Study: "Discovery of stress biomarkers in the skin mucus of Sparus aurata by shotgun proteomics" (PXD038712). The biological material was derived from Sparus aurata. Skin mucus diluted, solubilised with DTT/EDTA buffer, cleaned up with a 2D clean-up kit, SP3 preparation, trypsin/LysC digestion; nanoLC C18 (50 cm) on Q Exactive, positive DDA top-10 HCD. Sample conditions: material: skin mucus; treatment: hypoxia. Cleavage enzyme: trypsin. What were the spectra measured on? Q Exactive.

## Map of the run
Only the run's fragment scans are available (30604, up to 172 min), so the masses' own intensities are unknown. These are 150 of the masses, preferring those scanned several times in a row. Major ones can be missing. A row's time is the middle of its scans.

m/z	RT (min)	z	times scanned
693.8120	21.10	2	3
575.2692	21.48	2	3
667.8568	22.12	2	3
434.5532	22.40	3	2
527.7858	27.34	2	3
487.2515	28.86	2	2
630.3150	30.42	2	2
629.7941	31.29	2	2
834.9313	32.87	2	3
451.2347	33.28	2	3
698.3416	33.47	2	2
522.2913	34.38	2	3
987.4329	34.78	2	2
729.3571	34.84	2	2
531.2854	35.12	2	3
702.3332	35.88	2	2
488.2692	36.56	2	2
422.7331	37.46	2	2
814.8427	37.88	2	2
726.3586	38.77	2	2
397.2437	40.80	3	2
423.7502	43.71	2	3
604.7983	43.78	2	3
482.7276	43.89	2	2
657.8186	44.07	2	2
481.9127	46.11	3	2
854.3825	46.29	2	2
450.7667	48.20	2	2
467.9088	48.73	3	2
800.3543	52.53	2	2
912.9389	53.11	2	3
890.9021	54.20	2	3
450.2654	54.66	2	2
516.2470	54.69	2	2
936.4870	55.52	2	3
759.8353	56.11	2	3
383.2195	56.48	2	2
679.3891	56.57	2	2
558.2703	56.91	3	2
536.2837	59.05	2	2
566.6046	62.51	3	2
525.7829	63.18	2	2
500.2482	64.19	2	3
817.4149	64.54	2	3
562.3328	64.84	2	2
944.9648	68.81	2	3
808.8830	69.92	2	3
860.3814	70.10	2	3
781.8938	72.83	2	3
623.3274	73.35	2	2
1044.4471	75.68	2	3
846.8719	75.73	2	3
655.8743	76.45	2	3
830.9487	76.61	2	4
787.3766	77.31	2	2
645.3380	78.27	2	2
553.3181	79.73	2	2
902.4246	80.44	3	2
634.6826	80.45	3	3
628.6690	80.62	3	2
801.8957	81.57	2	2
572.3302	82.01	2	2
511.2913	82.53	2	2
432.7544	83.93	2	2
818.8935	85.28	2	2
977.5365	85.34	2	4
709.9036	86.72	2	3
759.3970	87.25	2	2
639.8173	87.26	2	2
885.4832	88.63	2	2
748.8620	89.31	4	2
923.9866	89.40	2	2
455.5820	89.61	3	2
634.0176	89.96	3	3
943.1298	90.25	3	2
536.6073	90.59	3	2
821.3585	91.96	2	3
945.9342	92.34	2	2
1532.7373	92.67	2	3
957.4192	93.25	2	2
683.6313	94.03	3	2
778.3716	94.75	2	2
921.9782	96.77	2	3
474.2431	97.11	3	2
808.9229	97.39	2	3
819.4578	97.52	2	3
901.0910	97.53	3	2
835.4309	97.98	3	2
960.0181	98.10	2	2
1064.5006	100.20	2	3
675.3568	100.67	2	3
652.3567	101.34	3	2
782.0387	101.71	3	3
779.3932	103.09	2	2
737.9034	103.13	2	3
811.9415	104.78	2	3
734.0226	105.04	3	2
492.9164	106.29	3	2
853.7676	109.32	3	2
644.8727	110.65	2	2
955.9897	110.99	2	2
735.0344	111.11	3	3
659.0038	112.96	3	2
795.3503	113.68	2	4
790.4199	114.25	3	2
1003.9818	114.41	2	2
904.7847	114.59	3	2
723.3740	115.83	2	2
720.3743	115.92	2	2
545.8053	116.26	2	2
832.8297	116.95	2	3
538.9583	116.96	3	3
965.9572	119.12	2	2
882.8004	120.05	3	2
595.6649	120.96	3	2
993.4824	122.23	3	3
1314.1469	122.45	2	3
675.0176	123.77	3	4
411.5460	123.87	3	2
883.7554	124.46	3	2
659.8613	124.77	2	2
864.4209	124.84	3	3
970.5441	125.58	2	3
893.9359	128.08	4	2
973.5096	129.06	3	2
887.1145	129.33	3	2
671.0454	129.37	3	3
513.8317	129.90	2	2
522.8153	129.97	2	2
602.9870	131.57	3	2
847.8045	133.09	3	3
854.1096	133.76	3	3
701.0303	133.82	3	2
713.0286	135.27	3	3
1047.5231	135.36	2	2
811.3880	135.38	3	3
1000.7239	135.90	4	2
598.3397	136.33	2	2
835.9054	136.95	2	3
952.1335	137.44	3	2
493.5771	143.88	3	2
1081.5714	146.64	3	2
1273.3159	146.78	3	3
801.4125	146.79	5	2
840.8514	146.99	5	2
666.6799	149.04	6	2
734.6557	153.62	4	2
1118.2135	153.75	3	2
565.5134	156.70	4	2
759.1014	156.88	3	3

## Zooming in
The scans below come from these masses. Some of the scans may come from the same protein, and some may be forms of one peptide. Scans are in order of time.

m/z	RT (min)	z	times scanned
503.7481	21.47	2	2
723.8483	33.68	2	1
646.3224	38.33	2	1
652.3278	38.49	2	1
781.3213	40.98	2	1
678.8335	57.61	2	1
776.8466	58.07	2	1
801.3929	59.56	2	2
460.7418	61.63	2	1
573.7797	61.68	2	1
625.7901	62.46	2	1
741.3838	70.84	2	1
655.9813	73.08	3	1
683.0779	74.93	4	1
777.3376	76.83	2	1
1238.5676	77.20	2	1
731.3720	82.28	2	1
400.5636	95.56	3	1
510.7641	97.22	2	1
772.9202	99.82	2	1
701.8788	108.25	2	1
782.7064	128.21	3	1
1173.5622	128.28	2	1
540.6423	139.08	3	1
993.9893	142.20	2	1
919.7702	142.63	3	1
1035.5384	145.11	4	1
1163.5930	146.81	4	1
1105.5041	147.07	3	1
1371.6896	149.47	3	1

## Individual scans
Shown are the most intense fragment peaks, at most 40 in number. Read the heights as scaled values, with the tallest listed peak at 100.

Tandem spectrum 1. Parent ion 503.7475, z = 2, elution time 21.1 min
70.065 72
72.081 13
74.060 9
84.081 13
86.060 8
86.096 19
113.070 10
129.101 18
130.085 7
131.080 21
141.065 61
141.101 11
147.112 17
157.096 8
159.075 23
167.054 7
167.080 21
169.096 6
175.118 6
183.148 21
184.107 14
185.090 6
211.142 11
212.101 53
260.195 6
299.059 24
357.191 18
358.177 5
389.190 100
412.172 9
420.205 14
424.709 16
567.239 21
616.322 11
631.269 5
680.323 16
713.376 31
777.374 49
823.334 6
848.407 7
Leading candidate: GTAPLM(+15.99)GTDK (very strong)
Assignments:
70.065 72 immonium P
72.081 13 n/a
74.060 9 immonium T
84.081 13 immonium K-NH3
86.060 8 n/a
86.096 19 immonium L/I
113.070 10 n/a
129.101 18 y1-H2O
130.085 7 y1-NH3
131.080 21 a2
141.065 61 b2-H2O
141.101 11 internal-AP-CO
147.112 17 y1
157.096 8 n/a
159.075 23 b2
167.054 7 n/a
167.080 21 n/a
169.096 6 internal-AP
175.118 6 n/a
183.148 21 internal-PL-CO
184.107 14 n/a
185.090 6 n/a
211.142 11 internal-PL
212.101 53 b3-H2O
260.195 6 n/a
299.059 24 n/a
357.191 18 y7-CH4SO++
358.177 5 internal-PLM(+15.99)
389.190 100 y7++
412.172 9 n/a
420.205 14 y4
424.709 16 y8++
567.239 21 y5
616.322 11 y6-CH4SO
631.269 5 internal-PLM(+15.99)GTD
680.323 16 y6
713.376 31 y7-CH4SO
777.374 49 y7
823.334 6 n/a
848.407 7 y8

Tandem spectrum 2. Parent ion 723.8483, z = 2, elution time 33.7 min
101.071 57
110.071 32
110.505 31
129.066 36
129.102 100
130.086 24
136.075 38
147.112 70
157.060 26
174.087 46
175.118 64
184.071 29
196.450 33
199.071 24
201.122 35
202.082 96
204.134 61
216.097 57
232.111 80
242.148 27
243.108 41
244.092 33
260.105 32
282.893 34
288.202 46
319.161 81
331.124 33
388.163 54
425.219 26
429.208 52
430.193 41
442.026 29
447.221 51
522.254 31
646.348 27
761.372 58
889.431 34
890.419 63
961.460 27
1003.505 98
Leading candidate: C(+57.02)VQVQADTGNIGGK (strong)
Assignments:
101.071 57 immonium Q
110.071 32 n/a
110.505 31 n/a
129.066 36 n/a
129.102 100 y1-H2O
130.086 24 y1-NH3
136.075 38 n/a
147.112 70 y1
157.060 26 n/a
174.087 46 n/a
175.118 64 n/a
184.071 29 n/a
196.450 33 n/a
199.071 24 n/a
201.122 35 n/a
202.082 96 n/a
204.134 61 y2
216.097 57 n/a
232.111 80 a2
242.148 27 n/a
243.108 41 n/a
244.092 33 n/a
260.105 32 b2
282.893 34 n/a
288.202 46 n/a
319.161 81 n/a
331.124 33 n/a
388.163 54 b3
425.219 26 n/a
429.208 52 n/a
430.193 41 n/a
442.026 29 n/a
447.221 51 n/a
522.254 31 n/a
646.348 27 y7
761.372 58 y8
889.431 34 n/a
890.419 63 n/a
961.460 27 n/a
1003.505 98 n/a

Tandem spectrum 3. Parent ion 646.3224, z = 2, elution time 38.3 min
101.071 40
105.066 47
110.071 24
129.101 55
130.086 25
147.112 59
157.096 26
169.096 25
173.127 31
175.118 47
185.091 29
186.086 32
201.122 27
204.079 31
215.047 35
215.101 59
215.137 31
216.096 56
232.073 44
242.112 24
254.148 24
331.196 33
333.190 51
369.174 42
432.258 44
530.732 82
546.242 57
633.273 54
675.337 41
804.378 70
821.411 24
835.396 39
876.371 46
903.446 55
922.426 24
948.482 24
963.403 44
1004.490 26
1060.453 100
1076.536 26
Leading candidate: SQQISELTEEK (strong)
Assignments:
101.071 40 immonium Q
105.066 47 n/a
110.071 24 n/a
129.101 55 y1-H2O
130.086 25 y1-NH3
147.112 59 y1
157.096 26 n/a
169.096 25 n/a
173.127 31 n/a
175.118 47 n/a
185.091 29 n/a
186.086 32 n/a
201.122 27 n/a
204.079 31 n/a
215.047 35 n/a
215.101 59 n/a
215.137 31 n/a
216.096 56 b2
232.073 44 n/a
242.112 24 n/a
254.148 24 n/a
331.196 33 n/a
333.190 51 n/a
369.174 42 n/a
432.258 44 n/a
530.732 82 n/a
546.242 57 n/a
633.273 54 n/a
675.337 41 n/a
804.378 70 n/a
821.411 24 n/a
835.396 39 y7
876.371 46 n/a
903.446 55 n/a
922.426 24 n/a
948.482 24 y8
963.403 44 n/a
1004.490 26 n/a
1060.453 100 n/a
1076.536 26 y9
Likely co-fragmented peptide: VDATVENEVASR, charge 2, m/z 645.32; its peaks: 175.118: y1; 215.101: b2; 675.337: y6; 804.378: y7; 903.446: y8; 1004.490: y9

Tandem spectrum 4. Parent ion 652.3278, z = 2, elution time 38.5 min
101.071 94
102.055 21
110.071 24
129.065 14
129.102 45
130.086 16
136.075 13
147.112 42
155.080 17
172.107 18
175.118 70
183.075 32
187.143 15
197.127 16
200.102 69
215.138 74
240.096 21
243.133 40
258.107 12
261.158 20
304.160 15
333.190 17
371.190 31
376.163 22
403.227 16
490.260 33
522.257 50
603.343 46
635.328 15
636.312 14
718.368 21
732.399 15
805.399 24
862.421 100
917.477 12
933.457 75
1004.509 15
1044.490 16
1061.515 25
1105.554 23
Leading candidate: LEQAGSDLSVER (very strong)
Assignments:
101.071 94 immonium Q
102.055 21 immonium E
110.071 24 n/a
129.065 14 internal-AG
129.102 45 n/a
130.086 16 n/a
136.075 13 n/a
147.112 42 n/a
155.080 17 n/a
172.107 18 internal-QA-CO
175.118 70 y1
183.075 32 n/a
187.143 15 n/a
197.127 16 n/a
200.102 69 internal-QA
215.138 74 a2
240.096 21 internal-EQ-H2O
243.133 40 b2
258.107 12 internal-EQ
261.158 20 n/a
304.160 15 y2
333.190 17 n/a
371.190 31 b3
376.163 22 n/a
403.227 16 y3
490.260 33 y4
522.257 50 y10-H2O++
603.343 46 y5
635.328 15 n/a
636.312 14 n/a
718.368 21 y6
732.399 15 n/a
805.399 24 y7
862.421 100 y8
917.477 12 n/a
933.457 75 y9
1004.509 15 n/a
1044.490 16 y10-NH3
1061.515 25 y10
1105.554 23 n/a

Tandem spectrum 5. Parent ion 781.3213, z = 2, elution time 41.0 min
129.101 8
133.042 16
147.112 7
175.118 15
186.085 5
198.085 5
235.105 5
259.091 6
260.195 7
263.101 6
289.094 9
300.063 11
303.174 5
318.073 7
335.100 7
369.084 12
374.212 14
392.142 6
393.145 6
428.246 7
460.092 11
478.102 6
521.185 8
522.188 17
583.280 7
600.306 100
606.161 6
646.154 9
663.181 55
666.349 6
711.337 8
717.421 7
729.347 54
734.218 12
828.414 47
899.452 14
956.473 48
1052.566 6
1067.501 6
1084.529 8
Leading candidate: C(+39.99)SSC(+57.02)QGAVEPEAQR (moderate)
Assignments:
129.101 8 n/a
133.042 16 immonium C(cam)
147.112 7 n/a
175.118 15 y1
186.085 5 internal-QG
198.085 5 n/a
235.105 5 n/a
259.091 6 n/a
260.195 7 n/a
263.101 6 n/a
289.094 9 internal-C(+57.02)Q
300.063 11 b3-H2O
303.174 5 y2
318.073 7 b3
335.100 7 internal-SSC(+57.02)
369.084 12 n/a
374.212 14 y3
392.142 6 n/a
393.145 6 n/a
428.246 7 n/a
460.092 11 b4-H2O
478.102 6 b4
521.185 8 n/a
522.188 17 n/a
583.280 7 y5-NH3
600.306 100 y5
606.161 6 b5
646.154 9 b6-NH3
663.181 55 b6
666.349 6 n/a
711.337 8 y6-H2O
717.421 7 n/a
729.347 54 y6
734.218 12 b7
828.414 47 y7
899.452 14 y8
956.473 48 y9
1052.566 6 n/a
1067.501 6 y10-NH3
1084.529 8 y10

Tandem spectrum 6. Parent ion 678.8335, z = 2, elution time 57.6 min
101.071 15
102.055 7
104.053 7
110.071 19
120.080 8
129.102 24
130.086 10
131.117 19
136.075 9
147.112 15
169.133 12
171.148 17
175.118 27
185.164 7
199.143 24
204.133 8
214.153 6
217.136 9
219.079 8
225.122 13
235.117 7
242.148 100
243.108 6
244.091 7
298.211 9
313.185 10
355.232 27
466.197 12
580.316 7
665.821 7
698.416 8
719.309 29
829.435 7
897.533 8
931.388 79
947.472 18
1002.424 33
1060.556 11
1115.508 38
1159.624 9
Leading candidate: IQIAPDSGGMPDR (strong)
Assignments:
101.071 15 immonium Q
102.055 7 n/a
104.053 7 immonium M
110.071 19 n/a
120.080 8 n/a
129.102 24 n/a
130.086 10 n/a
131.117 19 n/a
136.075 9 n/a
147.112 15 n/a
169.133 12 n/a
171.148 17 n/a
175.118 27 y1
185.164 7 n/a
199.143 24 n/a
204.133 8 n/a
214.153 6 a2
217.136 9 n/a
219.079 8 n/a
225.122 13 b2-NH3
235.117 7 n/a
242.148 100 b2
243.108 6 n/a
244.091 7 n/a
298.211 9 n/a
313.185 10 internal-QIA
355.232 27 b3
466.197 12 y9++
580.316 7 n/a
665.821 7 n/a
698.416 8 n/a
719.309 29 y7
829.435 7 n/a
897.533 8 n/a
931.388 79 y9
947.472 18 n/a
1002.424 33 y10
1060.556 11 n/a
1115.508 38 y11
1159.624 9 n/a

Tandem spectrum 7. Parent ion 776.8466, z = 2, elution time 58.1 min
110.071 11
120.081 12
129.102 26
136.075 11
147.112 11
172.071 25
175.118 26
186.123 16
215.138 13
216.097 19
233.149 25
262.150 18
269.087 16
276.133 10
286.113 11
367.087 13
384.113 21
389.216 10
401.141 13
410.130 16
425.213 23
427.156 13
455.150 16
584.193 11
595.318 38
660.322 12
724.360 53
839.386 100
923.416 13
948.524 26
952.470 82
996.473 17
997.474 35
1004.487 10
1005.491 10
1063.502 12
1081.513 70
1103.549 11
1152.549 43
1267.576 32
Leading candidate: NGNDAEIDEGLYSR (very strong)
Assignments:
110.071 11 n/a
120.081 12 n/a
129.102 26 n/a
136.075 11 immonium Y
147.112 11 n/a
172.071 25 b2
175.118 26 y1
186.123 16 n/a
215.138 13 n/a
216.097 19 n/a
233.149 25 n/a
262.150 18 y2
269.087 16 b3-NH3
276.133 10 n/a
286.113 11 b3
367.087 13 n/a
384.113 21 b4-NH3
389.216 10 n/a
401.141 13 b4
410.130 16 n/a
425.213 23 y3
427.156 13 n/a
455.150 16 b5-NH3
584.193 11 b6-NH3
595.318 38 y5
660.322 12 n/a
724.360 53 y6
839.386 100 y7
923.416 13 n/a
948.524 26 n/a
952.470 82 y8
996.473 17 n/a
997.474 35 n/a
1004.487 10 n/a
1005.491 10 n/a
1063.502 12 y9-H2O
1081.513 70 y9
1103.549 11 n/a
1152.549 43 y10
1267.576 32 y11

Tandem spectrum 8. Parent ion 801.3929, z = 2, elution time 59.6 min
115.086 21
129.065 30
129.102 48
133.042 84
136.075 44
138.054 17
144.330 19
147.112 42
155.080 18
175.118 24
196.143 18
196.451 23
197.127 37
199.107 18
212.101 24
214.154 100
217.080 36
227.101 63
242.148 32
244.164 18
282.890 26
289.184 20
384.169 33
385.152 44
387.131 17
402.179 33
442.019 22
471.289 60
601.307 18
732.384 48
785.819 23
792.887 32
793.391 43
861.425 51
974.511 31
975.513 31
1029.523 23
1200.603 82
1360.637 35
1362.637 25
Leading candidate: QIC(+57.02)PEIESSSPGGIK (very strong)
Assignments:
115.086 21 n/a
129.065 30 n/a
129.102 48 y1-H2O
133.042 84 immonium C(cam)
136.075 44 n/a
138.054 17 n/a
144.330 19 n/a
147.112 42 y1
155.080 18 internal-PG
175.118 24 n/a
196.143 18 n/a
196.451 23 n/a
197.127 37 n/a
199.107 18 internal-PE-CO
212.101 24 internal-PGG
214.154 100 a2
217.080 36 internal-ES
227.101 63 internal-PE
242.148 32 b2
244.164 18 n/a
282.890 26 n/a
289.184 20 n/a
384.169 33 b3-H2O
385.152 44 b3-NH3
387.131 17 internal-C(+57.02)PE
402.179 33 b3
442.019 22 n/a
471.289 60 y5
601.307 18 n/a
732.384 48 y8
785.819 23 n/a
792.887 32 n/a
793.391 43 n/a
861.425 51 y9
974.511 31 y10
975.513 31 y10 M+1
1029.523 23 n/a
1200.603 82 y12
1360.637 35 y13
1362.637 25 n/a

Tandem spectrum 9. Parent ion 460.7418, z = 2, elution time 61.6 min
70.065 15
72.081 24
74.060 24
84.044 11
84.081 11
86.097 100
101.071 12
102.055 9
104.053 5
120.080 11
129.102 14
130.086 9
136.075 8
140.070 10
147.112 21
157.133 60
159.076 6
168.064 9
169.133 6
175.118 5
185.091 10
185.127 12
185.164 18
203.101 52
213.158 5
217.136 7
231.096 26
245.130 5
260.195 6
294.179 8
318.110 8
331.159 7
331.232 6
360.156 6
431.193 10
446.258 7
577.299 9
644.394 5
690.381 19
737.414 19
Leading candidate: TELMDAIK (very strong)
Assignments:
70.065 15 n/a
72.081 24 n/a
74.060 24 a1
84.044 11 immonium E-H2O
84.081 11 immonium K-NH3
86.097 100 immonium L/I
101.071 12 n/a
102.055 9 immonium E
104.053 5 immonium M
120.080 11 n/a
129.102 14 y1-H2O
130.086 9 y1-NH3
136.075 8 n/a
140.070 10 n/a
147.112 21 y1
157.133 60 internal-AI-CO
159.076 6 n/a
168.064 9 n/a
169.133 6 n/a
175.118 5 n/a
185.091 10 n/a
185.127 12 internal-AI
185.164 18 n/a
203.101 52 a2
213.158 5 n/a
217.136 7 internal-LM-CO
231.096 26 b2
245.130 5 internal-LM
260.195 6 y2
294.179 8 n/a
318.110 8 internal-MDA
331.159 7 n/a
331.232 6 y3
360.156 6 internal-LMD
431.193 10 internal-LMDA
446.258 7 y4
577.299 9 y5
644.394 5 n/a
690.381 19 y6
737.414 19 n/a

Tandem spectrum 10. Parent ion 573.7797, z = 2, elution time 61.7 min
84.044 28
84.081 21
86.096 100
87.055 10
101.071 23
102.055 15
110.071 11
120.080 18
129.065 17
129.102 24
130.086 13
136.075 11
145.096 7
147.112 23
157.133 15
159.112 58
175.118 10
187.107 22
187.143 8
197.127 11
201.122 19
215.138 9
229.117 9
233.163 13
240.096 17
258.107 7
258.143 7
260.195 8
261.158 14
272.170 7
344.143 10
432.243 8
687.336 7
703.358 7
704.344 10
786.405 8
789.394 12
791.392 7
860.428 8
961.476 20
Leading candidate: LDDVLEDAEK (strong)
Assignments:
84.044 28 immonium E-H2O
84.081 21 immonium K-NH3
86.096 100 immonium L/I
87.055 10 n/a
101.071 23 n/a
102.055 15 immonium E
110.071 11 n/a
120.080 18 n/a
129.065 17 n/a
129.102 24 y1-H2O
130.086 13 y1-NH3
136.075 11 n/a
145.096 7 n/a
147.112 23 y1
157.133 15 n/a
159.112 58 n/a
175.118 10 n/a
187.107 22 n/a
187.143 8 n/a
197.127 11 n/a
201.122 19 a2
215.138 9 n/a
229.117 9 b2
233.163 13 n/a
240.096 17 n/a
258.107 7 n/a
258.143 7 y2-H2O
260.195 8 n/a
261.158 14 n/a
272.170 7 n/a
344.143 10 b3
432.243 8 n/a
687.336 7 n/a
703.358 7 n/a
704.344 10 y6
786.405 8 n/a
789.394 12 n/a
791.392 7 n/a
860.428 8 n/a
961.476 20 n/a

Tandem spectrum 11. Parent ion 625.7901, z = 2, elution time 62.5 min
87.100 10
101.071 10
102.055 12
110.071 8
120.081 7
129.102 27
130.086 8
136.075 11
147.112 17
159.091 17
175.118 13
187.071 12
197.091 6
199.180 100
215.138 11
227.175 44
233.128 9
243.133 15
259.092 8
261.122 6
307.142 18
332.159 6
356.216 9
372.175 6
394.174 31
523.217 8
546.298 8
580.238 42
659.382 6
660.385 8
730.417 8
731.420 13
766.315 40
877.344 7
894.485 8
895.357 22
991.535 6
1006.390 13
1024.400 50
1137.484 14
Leading candidate: ILEEWGESC(+57.02)K (very strong)
Assignments:
87.100 10 n/a
101.071 10 n/a
102.055 12 immonium E
110.071 8 n/a
120.081 7 n/a
129.102 27 y1-H2O
130.086 8 y1-NH3
136.075 11 n/a
147.112 17 y1
159.091 17 immonium W
175.118 13 n/a
187.071 12 internal-GE
197.091 6 n/a
199.180 100 a2
215.138 11 internal-LE-CO
227.175 44 b2
233.128 9 n/a
243.133 15 internal-LE
259.092 8 internal-EE
261.122 6 n/a
307.142 18 y2
332.159 6 n/a
356.216 9 b3
372.175 6 internal-LEE
394.174 31 y3
523.217 8 y4
546.298 8 n/a
580.238 42 y5
659.382 6 n/a
660.385 8 n/a
730.417 8 n/a
731.420 13 n/a
766.315 40 y6
877.344 7 y7-H2O
894.485 8 n/a
895.357 22 y7
991.535 6 n/a
1006.390 13 y8-H2O
1024.400 50 y8
1137.484 14 y9

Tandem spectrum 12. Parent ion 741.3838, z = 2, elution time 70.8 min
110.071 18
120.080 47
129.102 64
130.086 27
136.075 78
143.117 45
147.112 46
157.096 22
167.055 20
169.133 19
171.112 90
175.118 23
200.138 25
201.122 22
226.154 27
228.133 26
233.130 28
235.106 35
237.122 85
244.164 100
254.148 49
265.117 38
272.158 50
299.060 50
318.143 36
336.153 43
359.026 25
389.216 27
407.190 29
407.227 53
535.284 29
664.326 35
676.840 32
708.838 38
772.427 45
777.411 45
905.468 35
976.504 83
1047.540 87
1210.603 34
Leading candidate: VATYAAQLEQYPK (very strong)
Assignments:
110.071 18 n/a
120.080 47 n/a
129.102 64 y1-H2O
130.086 27 y1-NH3
136.075 78 immonium Y
143.117 45 a2
147.112 46 y1
157.096 22 n/a
167.055 20 n/a
169.133 19 n/a
171.112 90 b2
175.118 23 n/a
200.138 25 n/a
201.122 22 n/a
226.154 27 y2-H2O
228.133 26 n/a
233.130 28 n/a
235.106 35 internal-YA
237.122 85 internal-TY-CO
244.164 100 y2
254.148 49 b3-H2O
265.117 38 internal-TY
272.158 50 b3
299.060 50 n/a
318.143 36 internal-ATY-H2O
336.153 43 internal-ATY
359.026 25 n/a
389.216 27 y3-H2O
407.190 29 internal-ATYA
407.227 53 y3
535.284 29 y4
664.326 35 y5
676.840 32 n/a
708.838 38 n/a
772.427 45 n/a
777.411 45 y6
905.468 35 y7
976.504 83 y8
1047.540 87 y9
1210.603 34 y10

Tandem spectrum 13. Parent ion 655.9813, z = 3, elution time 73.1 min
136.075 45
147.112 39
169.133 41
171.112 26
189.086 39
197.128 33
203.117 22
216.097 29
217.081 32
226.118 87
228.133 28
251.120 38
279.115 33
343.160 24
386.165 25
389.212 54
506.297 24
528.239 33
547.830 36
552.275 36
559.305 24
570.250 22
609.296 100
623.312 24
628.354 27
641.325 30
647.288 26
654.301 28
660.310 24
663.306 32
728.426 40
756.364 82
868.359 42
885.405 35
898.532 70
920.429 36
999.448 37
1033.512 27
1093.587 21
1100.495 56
Leading candidate: IGGDGVAAPQTNEFGYGGQK (very strong)
Assignments:
136.075 45 immonium Y
147.112 39 y1
169.133 41 n/a
171.112 26 b2
189.086 39 n/a
197.128 33 n/a
203.117 22 n/a
216.097 29 internal-TN
217.081 32 n/a
226.118 87 internal-PQ
228.133 28 b3
251.120 38 n/a
279.115 33 n/a
343.160 24 b4
386.165 25 n/a
389.212 54 y4
506.297 24 n/a
528.239 33 n/a
547.830 36 n/a
552.275 36 y5
559.305 24 n/a
570.250 22 internal-PQTNE
609.296 100 y6
623.312 24 b8-H2O
628.354 27 n/a
641.325 30 b8
647.288 26 n/a
654.301 28 y12-H2O++
660.310 24 n/a
663.306 32 y12++
728.426 40 n/a
756.364 82 y7
868.359 42 n/a
885.405 35 y8
898.532 70 n/a
920.429 36 n/a
999.448 37 y9
1033.512 27 n/a
1093.587 21 n/a
1100.495 56 y10

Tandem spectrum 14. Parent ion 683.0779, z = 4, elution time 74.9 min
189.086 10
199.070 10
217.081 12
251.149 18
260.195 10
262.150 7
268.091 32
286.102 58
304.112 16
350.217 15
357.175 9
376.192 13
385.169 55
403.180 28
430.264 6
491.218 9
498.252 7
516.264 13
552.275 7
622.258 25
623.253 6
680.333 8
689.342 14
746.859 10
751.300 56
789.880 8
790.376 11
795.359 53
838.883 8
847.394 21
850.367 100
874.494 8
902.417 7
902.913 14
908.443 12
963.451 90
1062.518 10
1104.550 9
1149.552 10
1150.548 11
Leading candidate: IHVSDQDLQNSN(+0.98)SSVDDSRLEELK (strong); or IHVSDQDLQN(+0.98)SNSSVDDSRLEELK (very weak)
These differ only in where the modification sits.
Assignments under the best match:
189.086 10 n/a
199.070 10 n/a
217.081 12 n/a
251.149 18 b2
260.195 10 y2
262.150 7 n/a
268.091 32 n/a
286.102 58 n/a
304.112 16 n/a
350.217 15 b3
357.175 9 internal-QDL
376.192 13 n/a
385.169 55 n/a
403.180 28 n/a
430.264 6 n/a
491.218 9 n/a
498.252 7 n/a
516.264 13 n/a
552.275 7 b5
622.258 25 n/a
623.253 6 n/a
680.333 8 b6
689.342 14 y12++
746.859 10 y13++
751.300 56 n/a
789.880 8 n/a
790.376 11 y14++
795.359 53 b7
838.883 8 y15-NH3++
847.394 21 y15++
850.367 100 n/a
874.494 8 y7
902.417 7 y16-H2O++
902.913 14 y16-NH3++
908.443 12 b8
963.451 90 n/a
1062.518 10 n/a
1104.550 9 y9
1149.552 10 n/a
1150.548 11 b10

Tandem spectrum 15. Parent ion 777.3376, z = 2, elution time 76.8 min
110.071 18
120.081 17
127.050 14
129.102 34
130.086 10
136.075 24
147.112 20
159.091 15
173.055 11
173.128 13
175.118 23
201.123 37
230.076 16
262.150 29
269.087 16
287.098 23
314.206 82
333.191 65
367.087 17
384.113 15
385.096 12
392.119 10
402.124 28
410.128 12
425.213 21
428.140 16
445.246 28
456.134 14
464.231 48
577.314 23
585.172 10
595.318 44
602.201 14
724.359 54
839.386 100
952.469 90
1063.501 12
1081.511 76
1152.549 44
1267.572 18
Against scan 7, the neutral mass is about 0.98 Da heavier. Shared peaks include that scan's y3, y5, y6, y7, y8, y9, y10 and y11. Moved by the same mass: scan 7's b2 to 173.055, b3 to 287.098, b4 to 402.124.
Leading candidate: N(+0.98)GNDAEIDEGLYSR (strong)
Assignments:
110.071 18 n/a
120.081 17 n/a
127.050 14 n/a
129.102 34 n/a
130.086 10 n/a
136.075 24 immonium Y
147.112 20 n/a
159.091 15 n/a
173.055 11 b2
173.128 13 n/a
175.118 23 y1
201.123 37 n/a
230.076 16 internal-ND
262.150 29 y2
269.087 16 b3-H2O
287.098 23 b3
314.206 82 n/a
333.191 65 n/a
367.087 17 n/a
384.113 15 b4-H2O
385.096 12 b4-NH3
392.119 10 n/a
402.124 28 b4
410.128 12 n/a
425.213 21 y3
428.140 16 n/a
445.246 28 n/a
456.134 14 b5-NH3
464.231 48 n/a
577.314 23 n/a
585.172 10 b6-NH3
595.318 44 y5
602.201 14 b6
724.359 54 y6
839.386 100 y7
952.469 90 y8
1063.501 12 y9-H2O
1081.511 76 y9
1152.549 44 y10
1267.572 18 y11

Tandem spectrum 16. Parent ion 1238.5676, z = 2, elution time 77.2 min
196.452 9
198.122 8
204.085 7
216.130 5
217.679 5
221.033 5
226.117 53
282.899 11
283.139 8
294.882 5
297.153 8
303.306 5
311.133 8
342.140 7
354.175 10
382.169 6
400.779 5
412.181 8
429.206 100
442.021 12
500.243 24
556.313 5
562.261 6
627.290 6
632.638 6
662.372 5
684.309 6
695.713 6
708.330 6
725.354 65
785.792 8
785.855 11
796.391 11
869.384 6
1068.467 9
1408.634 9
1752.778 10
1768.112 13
Leading candidate: QQAAYYGTANPQQMGAAPQAPQGQ (strong)
Assignments:
196.452 9 n/a
198.122 8 internal-PQ-CO
204.085 7 n/a
216.130 5 n/a
217.679 5 n/a
221.033 5 n/a
226.117 53 internal-PQ
282.899 11 n/a
283.139 8 internal-ANP
294.882 5 n/a
297.153 8 internal-APQ
303.306 5 n/a
311.133 8 b3-NH3
342.140 7 n/a
354.175 10 internal-PQQ
382.169 6 b4-NH3
400.779 5 n/a
412.181 8 y4-NH3
429.206 100 y4
442.021 12 n/a
500.243 24 y5
556.313 5 n/a
562.261 6 b5
627.290 6 n/a
632.638 6 n/a
662.372 5 n/a
684.309 6 n/a
695.713 6 n/a
708.330 6 y7-NH3
725.354 65 y7
785.792 8 n/a
785.855 11 n/a
796.391 11 y8
869.384 6 n/a
1068.467 9 b10
1408.634 9 n/a
1752.778 10 n/a
1768.112 13 n/a

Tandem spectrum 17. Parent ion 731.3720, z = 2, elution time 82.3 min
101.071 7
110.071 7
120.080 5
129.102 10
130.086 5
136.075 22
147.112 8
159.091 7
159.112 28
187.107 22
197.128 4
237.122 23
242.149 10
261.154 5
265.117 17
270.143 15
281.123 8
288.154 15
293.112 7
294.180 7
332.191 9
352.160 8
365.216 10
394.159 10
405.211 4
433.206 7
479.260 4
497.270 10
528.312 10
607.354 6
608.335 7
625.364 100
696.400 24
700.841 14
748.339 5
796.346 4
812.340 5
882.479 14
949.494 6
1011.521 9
Leading candidate: SVTYEWAPPVANK (very strong)
Assignments:
101.071 7 n/a
110.071 7 n/a
120.080 5 n/a
129.102 10 y1-H2O
130.086 5 y1-NH3
136.075 22 immonium Y
147.112 8 y1
159.091 7 immonium W
159.112 28 a2
187.107 22 b2
197.128 4 internal-PV
237.122 23 internal-TY-CO
242.149 10 n/a
261.154 5 y2
265.117 17 internal-TY
270.143 15 b3-H2O
281.123 8 n/a
288.154 15 b3
293.112 7 internal-YE
294.180 7 internal-PPV
332.191 9 y3
352.160 8 n/a
365.216 10 internal-APPV
394.159 10 internal-TYE
405.211 4 n/a
433.206 7 b4-H2O
479.260 4 internal-PPVAN
497.270 10 n/a
528.312 10 y5
607.354 6 n/a
608.335 7 y6-NH3
625.364 100 y6
696.400 24 y7
700.841 14 n/a
748.339 5 n/a
796.346 4 n/a
812.340 5 n/a
882.479 14 y8
949.494 6 n/a
1011.521 9 y9

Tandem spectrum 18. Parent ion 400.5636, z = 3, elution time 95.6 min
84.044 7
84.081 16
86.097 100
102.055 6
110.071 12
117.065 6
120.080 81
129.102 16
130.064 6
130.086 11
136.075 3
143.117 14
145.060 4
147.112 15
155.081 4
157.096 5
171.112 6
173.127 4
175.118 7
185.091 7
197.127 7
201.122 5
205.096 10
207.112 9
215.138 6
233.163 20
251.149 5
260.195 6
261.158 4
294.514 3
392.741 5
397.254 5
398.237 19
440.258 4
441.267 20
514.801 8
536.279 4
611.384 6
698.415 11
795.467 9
Leading candidate: LFGSPSTLHLK (very strong)
Assignments:
84.044 7 n/a
84.081 16 immonium K-NH3
86.097 100 immonium L/I
102.055 6 n/a
110.071 12 immonium H
117.065 6 internal-GS-CO
120.080 81 immonium F
129.102 16 y1-H2O
130.064 6 n/a
130.086 11 y1-NH3
136.075 3 n/a
143.117 14 n/a
145.060 4 internal-GS
147.112 15 y1
155.081 4 n/a
157.096 5 internal-SP-CO
171.112 6 n/a
173.127 4 n/a
175.118 7 n/a
185.091 7 internal-SP
197.127 7 internal-TL-H2O
201.122 5 n/a
205.096 10 internal-FG
207.112 9 n/a
215.138 6 internal-TL
233.163 20 a2
251.149 5 internal-LH
260.195 6 y2
261.158 4 b2
294.514 3 n/a
392.741 5 n/a
397.254 5 y3
398.237 19 y7++
440.258 4 n/a
441.267 20 n/a
514.801 8 n/a
536.279 4 internal-PSTLH
611.384 6 y5
698.415 11 y6
795.467 9 y7

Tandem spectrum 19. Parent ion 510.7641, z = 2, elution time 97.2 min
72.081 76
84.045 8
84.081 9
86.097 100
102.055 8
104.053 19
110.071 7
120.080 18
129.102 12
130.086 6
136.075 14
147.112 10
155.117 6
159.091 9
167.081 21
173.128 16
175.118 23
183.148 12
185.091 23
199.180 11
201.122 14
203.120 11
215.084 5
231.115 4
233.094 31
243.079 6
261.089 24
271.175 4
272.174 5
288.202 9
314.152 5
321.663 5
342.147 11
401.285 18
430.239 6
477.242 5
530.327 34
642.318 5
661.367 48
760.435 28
Leading candidate: EMVMELIR (very strong)
Assignments:
72.081 76 immonium V
84.045 8 immonium E-H2O
84.081 9 n/a
86.097 100 immonium L/I
102.055 8 a1
104.053 19 immonium M
110.071 7 n/a
120.080 18 n/a
129.102 12 n/a
130.086 6 n/a
136.075 14 n/a
147.112 10 n/a
155.117 6 n/a
159.091 9 n/a
167.081 21 n/a
173.128 16 n/a
175.118 23 y1
183.148 12 n/a
185.091 23 n/a
199.180 11 n/a
201.122 14 n/a
203.120 11 internal-MV-CO
215.084 5 n/a
231.115 4 internal-MV
233.094 31 a2
243.079 6 b2-H2O
261.089 24 b2
271.175 4 y2-NH3
272.174 5 n/a
288.202 9 y2
314.152 5 n/a
321.663 5 n/a
342.147 11 b3-H2O
401.285 18 y3
430.239 6 n/a
477.242 5 n/a
530.327 34 y4
642.318 5 n/a
661.367 48 y5
760.435 28 y6

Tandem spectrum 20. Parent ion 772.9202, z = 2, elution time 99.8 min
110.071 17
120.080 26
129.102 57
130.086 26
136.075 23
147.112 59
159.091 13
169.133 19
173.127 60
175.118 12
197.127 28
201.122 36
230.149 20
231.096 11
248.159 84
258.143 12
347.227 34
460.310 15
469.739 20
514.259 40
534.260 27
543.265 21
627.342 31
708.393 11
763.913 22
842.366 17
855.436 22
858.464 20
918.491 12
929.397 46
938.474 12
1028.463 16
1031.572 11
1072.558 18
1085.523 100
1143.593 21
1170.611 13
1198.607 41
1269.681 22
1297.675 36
Leading candidate: ERLDLPMTEIVTK (very strong)
Assignments:
110.071 17 n/a
120.080 26 n/a
129.102 57 y1-H2O
130.086 26 y1-NH3
136.075 23 n/a
147.112 59 y1
159.091 13 n/a
169.133 19 n/a
173.127 60 internal-VT-CO
175.118 12 n/a
197.127 28 n/a
201.122 36 internal-VT
230.149 20 y2-H2O
231.096 11 internal-TE
248.159 84 y2
258.143 12 n/a
347.227 34 y3
460.310 15 y4
469.739 20 b8-H2O++
514.259 40 b4
534.260 27 b9-H2O++
543.265 21 b9++
627.342 31 b5
708.393 11 y12++
763.913 22 precursor-H2O++
842.366 17 n/a
855.436 22 b7
858.464 20 n/a
918.491 12 y8
929.397 46 n/a
938.474 12 b8-H2O
1028.463 16 n/a
1031.572 11 y9
1072.558 18 n/a
1085.523 100 b9
1143.593 21 n/a
1170.611 13 a10
1198.607 41 b10
1269.681 22 a11
1297.675 36 b11

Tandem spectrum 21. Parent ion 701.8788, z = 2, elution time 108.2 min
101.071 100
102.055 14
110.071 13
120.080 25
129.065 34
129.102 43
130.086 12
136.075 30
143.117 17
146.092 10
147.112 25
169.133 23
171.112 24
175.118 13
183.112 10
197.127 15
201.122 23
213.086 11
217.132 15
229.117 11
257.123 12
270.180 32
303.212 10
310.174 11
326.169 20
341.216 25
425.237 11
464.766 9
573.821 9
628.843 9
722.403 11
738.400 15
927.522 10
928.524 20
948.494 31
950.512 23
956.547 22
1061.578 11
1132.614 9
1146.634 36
Leading candidate: GAQPVEVLEAVYK (very strong)
Assignments:
101.071 100 a2
102.055 14 immonium E
110.071 13 n/a
120.080 25 n/a
129.065 34 b2
129.102 43 y1-H2O
130.086 12 y1-NH3
136.075 30 immonium Y
143.117 17 n/a
146.092 10 n/a
147.112 25 y1
169.133 23 n/a
171.112 24 n/a
175.118 13 n/a
183.112 10 n/a
197.127 15 n/a
201.122 23 n/a
213.086 11 n/a
217.132 15 n/a
229.117 11 n/a
257.123 12 b3
270.180 32 n/a
303.212 10 n/a
310.174 11 y2
326.169 20 internal-PVE
341.216 25 n/a
425.237 11 internal-PVEV
464.766 9 n/a
573.821 9 y10++
628.843 9 y11-H2O++
722.403 11 y6
738.400 15 n/a
927.522 10 n/a
928.524 20 n/a
948.494 31 n/a
950.512 23 y8
956.547 22 n/a
1061.578 11 n/a
1132.614 9 n/a
1146.634 36 y10

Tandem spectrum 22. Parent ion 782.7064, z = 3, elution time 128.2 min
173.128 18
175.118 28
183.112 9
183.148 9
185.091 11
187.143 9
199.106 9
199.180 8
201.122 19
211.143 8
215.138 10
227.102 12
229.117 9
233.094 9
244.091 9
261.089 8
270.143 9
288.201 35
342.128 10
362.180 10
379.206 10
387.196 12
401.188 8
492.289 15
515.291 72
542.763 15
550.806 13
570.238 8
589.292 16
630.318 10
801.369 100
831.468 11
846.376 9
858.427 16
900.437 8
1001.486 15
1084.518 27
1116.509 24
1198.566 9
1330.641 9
Leading candidate: VTFNEEDSIINPEDIDPSVGR (strong)
Assignments:
173.128 18 a2
175.118 28 y1
183.112 9 b2-H2O
183.148 9 n/a
185.091 11 n/a
187.143 9 n/a
199.106 9 n/a
199.180 8 n/a
201.122 19 b2
211.143 8 n/a
215.138 10 n/a
227.102 12 n/a
229.117 9 n/a
233.094 9 n/a
244.091 9 n/a
261.089 8 n/a
270.143 9 n/a
288.201 35 n/a
342.128 10 internal-PED
362.180 10 n/a
379.206 10 n/a
387.196 12 n/a
401.188 8 n/a
492.289 15 n/a
515.291 72 y5
542.763 15 y10++
550.806 13 n/a
570.238 8 internal-PEDID
589.292 16 n/a
630.318 10 y6
801.369 100 n/a
831.468 11 n/a
846.376 9 n/a
858.427 16 y8
900.437 8 n/a
1001.486 15 n/a
1084.518 27 y10
1116.509 24 n/a
1198.566 9 y11
1330.641 9 n/a

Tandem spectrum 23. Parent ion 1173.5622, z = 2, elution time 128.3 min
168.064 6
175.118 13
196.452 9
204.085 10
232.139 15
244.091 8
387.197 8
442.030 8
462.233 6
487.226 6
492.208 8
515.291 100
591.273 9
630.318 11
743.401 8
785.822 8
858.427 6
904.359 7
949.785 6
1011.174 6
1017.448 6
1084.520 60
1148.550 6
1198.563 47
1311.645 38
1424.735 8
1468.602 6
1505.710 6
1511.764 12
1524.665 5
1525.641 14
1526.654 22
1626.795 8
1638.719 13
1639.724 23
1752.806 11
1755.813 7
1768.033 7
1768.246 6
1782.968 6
The same neutral mass as scan 22, in a different charge state and at about the same time. Shared peaks include that scan's y1, y5, y6, y8, y10 and y11.
Leading candidate: VTFNEEDSIINPEDIDPSVGR (very strong)
Assignments:
168.064 6 n/a
175.118 13 y1
196.452 9 n/a
204.085 10 n/a
232.139 15 y2
244.091 8 internal-NE
387.197 8 n/a
442.030 8 n/a
462.233 6 b4
487.226 6 n/a
492.208 8 internal-TFNE
515.291 100 y5
591.273 9 b5
630.318 11 y6
743.401 8 y7
785.822 8 n/a
858.427 6 y8
904.359 7 b8-H2O
949.785 6 n/a
1011.174 6 n/a
1017.448 6 b9-H2O
1084.520 60 y10
1148.550 6 b10
1198.563 47 y11
1311.645 38 y12
1424.735 8 y13
1468.602 6 n/a
1505.710 6 n/a
1511.764 12 y14
1524.665 5 n/a
1525.641 14 n/a
1526.654 22 n/a
1626.795 8 y15
1638.719 13 n/a
1639.724 23 n/a
1752.806 11 n/a
1755.813 7 y16
1768.033 7 n/a
1768.246 6 n/a
1782.968 6 n/a

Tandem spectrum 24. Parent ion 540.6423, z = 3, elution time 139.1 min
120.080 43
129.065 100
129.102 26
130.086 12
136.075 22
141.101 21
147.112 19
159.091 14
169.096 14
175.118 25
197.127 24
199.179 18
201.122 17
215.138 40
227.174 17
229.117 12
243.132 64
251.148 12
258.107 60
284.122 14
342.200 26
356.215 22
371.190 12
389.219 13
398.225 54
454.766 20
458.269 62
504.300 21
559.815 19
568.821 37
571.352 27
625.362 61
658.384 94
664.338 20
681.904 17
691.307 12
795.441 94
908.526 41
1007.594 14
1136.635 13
Leading candidate: GAEILEVLHSLPSVR (very strong)
Assignments:
120.080 43 n/a
129.065 100 b2
129.102 26 n/a
130.086 12 n/a
136.075 22 n/a
141.101 21 n/a
147.112 19 n/a
159.091 14 n/a
169.096 14 n/a
175.118 25 y1
197.127 24 n/a
199.179 18 internal-IL-CO
201.122 17 internal-SL
215.138 40 internal-EI-CO
227.174 17 internal-IL
229.117 12 internal-EV
243.132 64 internal-EI
251.148 12 internal-LH
258.107 60 b3
284.122 14 n/a
342.200 26 internal-LEV
356.215 22 internal-EIL
371.190 12 b4
389.219 13 y7-H2O++
398.225 54 y7++
454.766 20 y8++
458.269 62 y4
504.300 21 y9++
559.815 19 y10-H2O++
568.821 37 y10++
571.352 27 y5
625.362 61 y11++
658.384 94 y6
664.338 20 n/a
681.904 17 y12++
691.307 12 n/a
795.441 94 y7
908.526 41 y8
1007.594 14 y9
1136.635 13 y10

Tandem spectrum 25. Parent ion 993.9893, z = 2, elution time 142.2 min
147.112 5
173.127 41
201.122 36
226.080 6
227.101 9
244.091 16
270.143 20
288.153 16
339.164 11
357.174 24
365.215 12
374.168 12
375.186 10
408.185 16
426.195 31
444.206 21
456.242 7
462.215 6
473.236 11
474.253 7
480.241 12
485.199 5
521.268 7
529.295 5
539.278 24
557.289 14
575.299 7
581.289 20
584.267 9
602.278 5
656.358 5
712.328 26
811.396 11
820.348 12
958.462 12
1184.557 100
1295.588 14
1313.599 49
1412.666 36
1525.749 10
Leading candidate: SISSSLVEPEFVMTDFAK (very strong)
Assignments:
147.112 5 y1
173.127 41 a2
201.122 36 b2
226.080 6 n/a
227.101 9 internal-EP
244.091 16 n/a
270.143 20 b3-H2O
288.153 16 b3
339.164 11 n/a
357.174 24 b4-H2O
365.215 12 y3
374.168 12 internal-PEF
375.186 10 b4
408.185 16 n/a
426.195 31 n/a
444.206 21 b5-H2O
456.242 7 n/a
462.215 6 b5
473.236 11 internal-PEFV
474.253 7 n/a
480.241 12 y4
485.199 5 n/a
521.268 7 n/a
529.295 5 n/a
539.278 24 n/a
557.289 14 b6-H2O
575.299 7 b6
581.289 20 y5
584.267 9 y10-NH3++
602.278 5 n/a
656.358 5 b7-H2O
712.328 26 y6
811.396 11 y7
820.348 12 n/a
958.462 12 y8
1184.557 100 y10
1295.588 14 y11-H2O
1313.599 49 y11
1412.666 36 y12
1525.749 10 y13

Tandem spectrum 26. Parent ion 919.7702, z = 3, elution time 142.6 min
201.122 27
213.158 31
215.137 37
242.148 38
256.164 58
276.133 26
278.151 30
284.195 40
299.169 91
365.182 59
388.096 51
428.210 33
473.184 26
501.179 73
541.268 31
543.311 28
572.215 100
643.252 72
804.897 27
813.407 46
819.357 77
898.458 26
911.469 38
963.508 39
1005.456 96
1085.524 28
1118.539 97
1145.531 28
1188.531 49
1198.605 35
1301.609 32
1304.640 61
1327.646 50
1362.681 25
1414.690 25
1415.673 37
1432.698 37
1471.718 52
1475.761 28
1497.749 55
Leading candidate: GLQFAEDYSNSIQSVLSVYDEHQK (strong)
Assignments:
201.122 27 n/a
213.158 31 n/a
215.137 37 n/a
242.148 38 n/a
256.164 58 n/a
276.133 26 n/a
278.151 30 n/a
284.195 40 n/a
299.169 91 b3
365.182 59 n/a
388.096 51 n/a
428.210 33 n/a
473.184 26 n/a
501.179 73 n/a
541.268 31 y4
543.311 28 n/a
572.215 100 n/a
643.252 72 n/a
804.897 27 n/a
813.407 46 n/a
819.357 77 y6
898.458 26 n/a
911.469 38 n/a
963.508 39 n/a
1005.456 96 y8
1085.524 28 n/a
1118.539 97 y9
1145.531 28 n/a
1188.531 49 n/a
1198.605 35 n/a
1301.609 32 n/a
1304.640 61 y11
1327.646 50 n/a
1362.681 25 n/a
1414.690 25 y12-H2O
1415.673 37 y12-NH3
1432.698 37 y12
1471.718 52 n/a
1475.761 28 n/a
1497.749 55 n/a
Likely co-fragmented peptide: IAAIGLINEALDEGDPTK, charge 2, m/z 920.49; its peaks: 256.164: b3; 1188.531: y11; 1301.609: y12; 1471.718: y14

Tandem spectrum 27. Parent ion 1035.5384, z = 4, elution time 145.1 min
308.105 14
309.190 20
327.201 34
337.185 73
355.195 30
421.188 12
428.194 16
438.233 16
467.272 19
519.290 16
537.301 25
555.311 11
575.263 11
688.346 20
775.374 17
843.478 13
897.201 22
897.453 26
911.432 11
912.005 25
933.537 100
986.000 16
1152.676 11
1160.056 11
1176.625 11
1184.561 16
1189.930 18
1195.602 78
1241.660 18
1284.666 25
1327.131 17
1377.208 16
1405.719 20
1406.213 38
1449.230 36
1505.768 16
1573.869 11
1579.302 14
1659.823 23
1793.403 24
Leading candidate: TVPASVPGIC(+57.02)FLSGGQSEEEASIHLNAINQVPLHRPWK (strong)
Assignments:
308.105 14 internal-C(+57.02)F
309.190 20 n/a
327.201 34 n/a
337.185 73 n/a
355.195 30 internal-VPAS
421.188 12 internal-IC(+57.02)F
428.194 16 internal-PGIC(+57.02)
438.233 16 b5-H2O
467.272 19 y7++
519.290 16 n/a
537.301 25 b6-H2O
555.311 11 b6
575.263 11 internal-PGIC(+57.02)F
688.346 20 internal-PGIC(+57.02)FL
775.374 17 n/a
843.478 13 y14++
897.201 22 n/a
897.453 26 n/a
911.432 11 n/a
912.005 25 y15++
933.537 100 y7
986.000 16 n/a
1152.676 11 n/a
1160.056 11 n/a
1176.625 11 y20++
1184.561 16 n/a
1189.930 18 n/a
1195.602 78 y32+++
1241.660 18 n/a
1284.666 25 y22++
1327.131 17 n/a
1377.208 16 y24++
1405.719 20 y25++
1406.213 38 y25++ M+1
1449.230 36 y26++
1505.768 16 y27++
1573.869 11 n/a
1579.302 14 y28++
1659.823 23 n/a
1793.403 24 n/a

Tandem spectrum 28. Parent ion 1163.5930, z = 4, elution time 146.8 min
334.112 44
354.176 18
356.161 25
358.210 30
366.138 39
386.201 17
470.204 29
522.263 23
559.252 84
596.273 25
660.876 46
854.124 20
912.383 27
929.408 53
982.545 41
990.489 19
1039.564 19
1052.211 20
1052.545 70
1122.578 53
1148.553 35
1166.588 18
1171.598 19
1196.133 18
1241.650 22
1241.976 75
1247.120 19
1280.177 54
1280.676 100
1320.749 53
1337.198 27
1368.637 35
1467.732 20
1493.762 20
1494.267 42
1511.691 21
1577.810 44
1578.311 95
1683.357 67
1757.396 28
Leading candidate: no confident match

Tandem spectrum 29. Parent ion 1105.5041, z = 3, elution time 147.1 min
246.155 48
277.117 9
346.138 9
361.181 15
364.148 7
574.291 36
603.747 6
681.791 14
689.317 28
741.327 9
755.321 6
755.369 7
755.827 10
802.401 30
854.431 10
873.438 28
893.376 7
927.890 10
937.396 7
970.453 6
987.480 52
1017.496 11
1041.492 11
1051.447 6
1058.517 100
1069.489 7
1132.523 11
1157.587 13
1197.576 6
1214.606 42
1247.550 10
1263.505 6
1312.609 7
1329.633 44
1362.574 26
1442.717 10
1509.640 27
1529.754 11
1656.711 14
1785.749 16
Leading candidate: VGPDTERVYDDDFFESLDGVANALDNVDAR (very strong)
Assignments:
246.155 48 y2
277.117 9 internal-FE
346.138 9 internal-FES-H2O
361.181 15 y3
364.148 7 internal-FES
574.291 36 y5
603.747 6 n/a
681.791 14 b12++
689.317 28 y6
741.327 9 n/a
755.321 6 b13++
755.369 7 b7
755.827 10 b13++ M+1
802.401 30 y7
854.431 10 b8
873.438 28 y8
893.376 7 b15++
927.890 10 b16-H2O++
937.396 7 n/a
970.453 6 y9-NH3
987.480 52 y9
1017.496 11 b9
1041.492 11 y10-NH3
1051.447 6 n/a
1058.517 100 y10
1069.489 7 n/a
1132.523 11 b10
1157.587 13 y11
1197.576 6 y12-NH3
1214.606 42 y12
1247.550 10 b11
1263.505 6 n/a
1312.609 7 y13-NH3
1329.633 44 y13
1362.574 26 b12
1442.717 10 y14
1509.640 27 b13
1529.754 11 y15
1656.711 14 b14
1785.749 16 b15

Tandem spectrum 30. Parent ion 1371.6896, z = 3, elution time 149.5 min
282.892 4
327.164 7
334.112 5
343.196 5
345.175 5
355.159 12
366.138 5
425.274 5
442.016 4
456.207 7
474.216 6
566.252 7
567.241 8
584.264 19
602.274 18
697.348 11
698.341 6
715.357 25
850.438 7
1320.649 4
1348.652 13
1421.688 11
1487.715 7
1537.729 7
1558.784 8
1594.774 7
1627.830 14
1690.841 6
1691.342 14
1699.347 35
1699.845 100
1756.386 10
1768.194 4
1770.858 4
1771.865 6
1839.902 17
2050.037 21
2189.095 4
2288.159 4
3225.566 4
Leading candidate: unidentified

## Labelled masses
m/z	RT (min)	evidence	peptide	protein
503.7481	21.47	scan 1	GTAPLM(+15.99)GTDK	aldob
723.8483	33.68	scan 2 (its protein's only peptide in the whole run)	C(+57.02)VQVQADTGNIGGK	PARS2 (rests on one peptide)
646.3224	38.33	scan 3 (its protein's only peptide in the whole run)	SQQISELTEEK	ELKS/RAB6-interacting/CAST family member 1 (A0A671VQJ0) (rests on one peptide)
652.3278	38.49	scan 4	LEQAGSDLSVER	DYM
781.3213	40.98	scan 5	C(+39.99)SSC(+57.02)QGAVEPEAQR (uncertain)	TES, if the peptide is right
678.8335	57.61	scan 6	IQIAPDSGGMPDR	FUBP1
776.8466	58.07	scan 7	NGNDAEIDEGLYSR	uba1
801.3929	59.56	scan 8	QIC(+57.02)PEIESSSPGGIK	ACSF2
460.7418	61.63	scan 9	TELMDAIK	PSMD6
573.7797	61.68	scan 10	LDDVLEDAEK	PSMD6
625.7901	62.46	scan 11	ILEEWGESC(+57.02)K	MANF
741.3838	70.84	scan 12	VATYAAQLEQYPK	NAPA
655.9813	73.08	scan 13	IGGDGVAAPQTNEFGYGGQK	FUBP1
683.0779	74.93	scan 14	IHVSDQDLQNSN(+0.98)SSVDDSRLEELK (site uncertain)	uba1
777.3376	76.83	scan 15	N(+0.98)GNDAEIDEGLYSR	uba1
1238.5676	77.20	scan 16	QQAAYYGTANPQQMGAAPQAPQGQ	FUBP1
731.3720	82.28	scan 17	SVTYEWAPPVANK	TES
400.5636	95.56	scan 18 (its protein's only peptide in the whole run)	LFGSPSTLHLK	TBCC (rests on one peptide)
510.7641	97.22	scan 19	EMVMELIR	FUBP1
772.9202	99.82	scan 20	ERLDLPMTEIVTK	uba1
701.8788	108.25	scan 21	GAQPVEVLEAVYK	uba1
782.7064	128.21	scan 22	VTFNEEDSIINPEDIDPSVGR	PPP1R8
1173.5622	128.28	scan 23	VTFNEEDSIINPEDIDPSVGR	PPP1R8
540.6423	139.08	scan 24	GAEILEVLHSLPSVR	PSMD6
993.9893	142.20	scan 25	SISSSLVEPEFVMTDFAK	uba1
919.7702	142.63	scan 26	GLQFAEDYSNSIQSVLSVYDEHQK	si:ch211-114c17.1
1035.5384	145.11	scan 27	TVPASVPGIC(+57.02)FLSGGQSEEEASIHLNAINQVPLHRPWK	aldob
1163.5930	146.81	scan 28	not assigned	-
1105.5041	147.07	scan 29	VGPDTERVYDDDFFESLDGVANALDNVDAR	uba1
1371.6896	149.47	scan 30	not assigned	-

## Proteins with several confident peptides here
- Scans 1 and 27: 2 peptides of Fructose-bisphosphate aldolase B (aldob, P53447). These scans cover residues 112-121 and 260-297 of its 364 residues.
- Scans 6, 13, 16 and 19: 4 peptides of Far upstream element (FUSE) binding protein 1 (FUBP1, A0A671VBD4). These scans cover residues 36-55, 132-144, 247-254 and 656-679 of its 679 residues.
- Scans 7, 14, 15, 20, 21, 25 and 29: 6 peptides of E1 ubiquitin-activating enzyme (uba1, A0A671UQN0). These scans cover residues 77-90, 338-355, 585-614, 714-726, 840-863 and 1041-1053 of its 1090 residues.
- Scans 9, 10 and 24: 3 peptides of 26S proteasome non-ATPase regulatory subunit 6 (PSMD6, A0A671UKQ7). These scans cover residues 39-46, 84-93 and 243-257 of its 389 residues.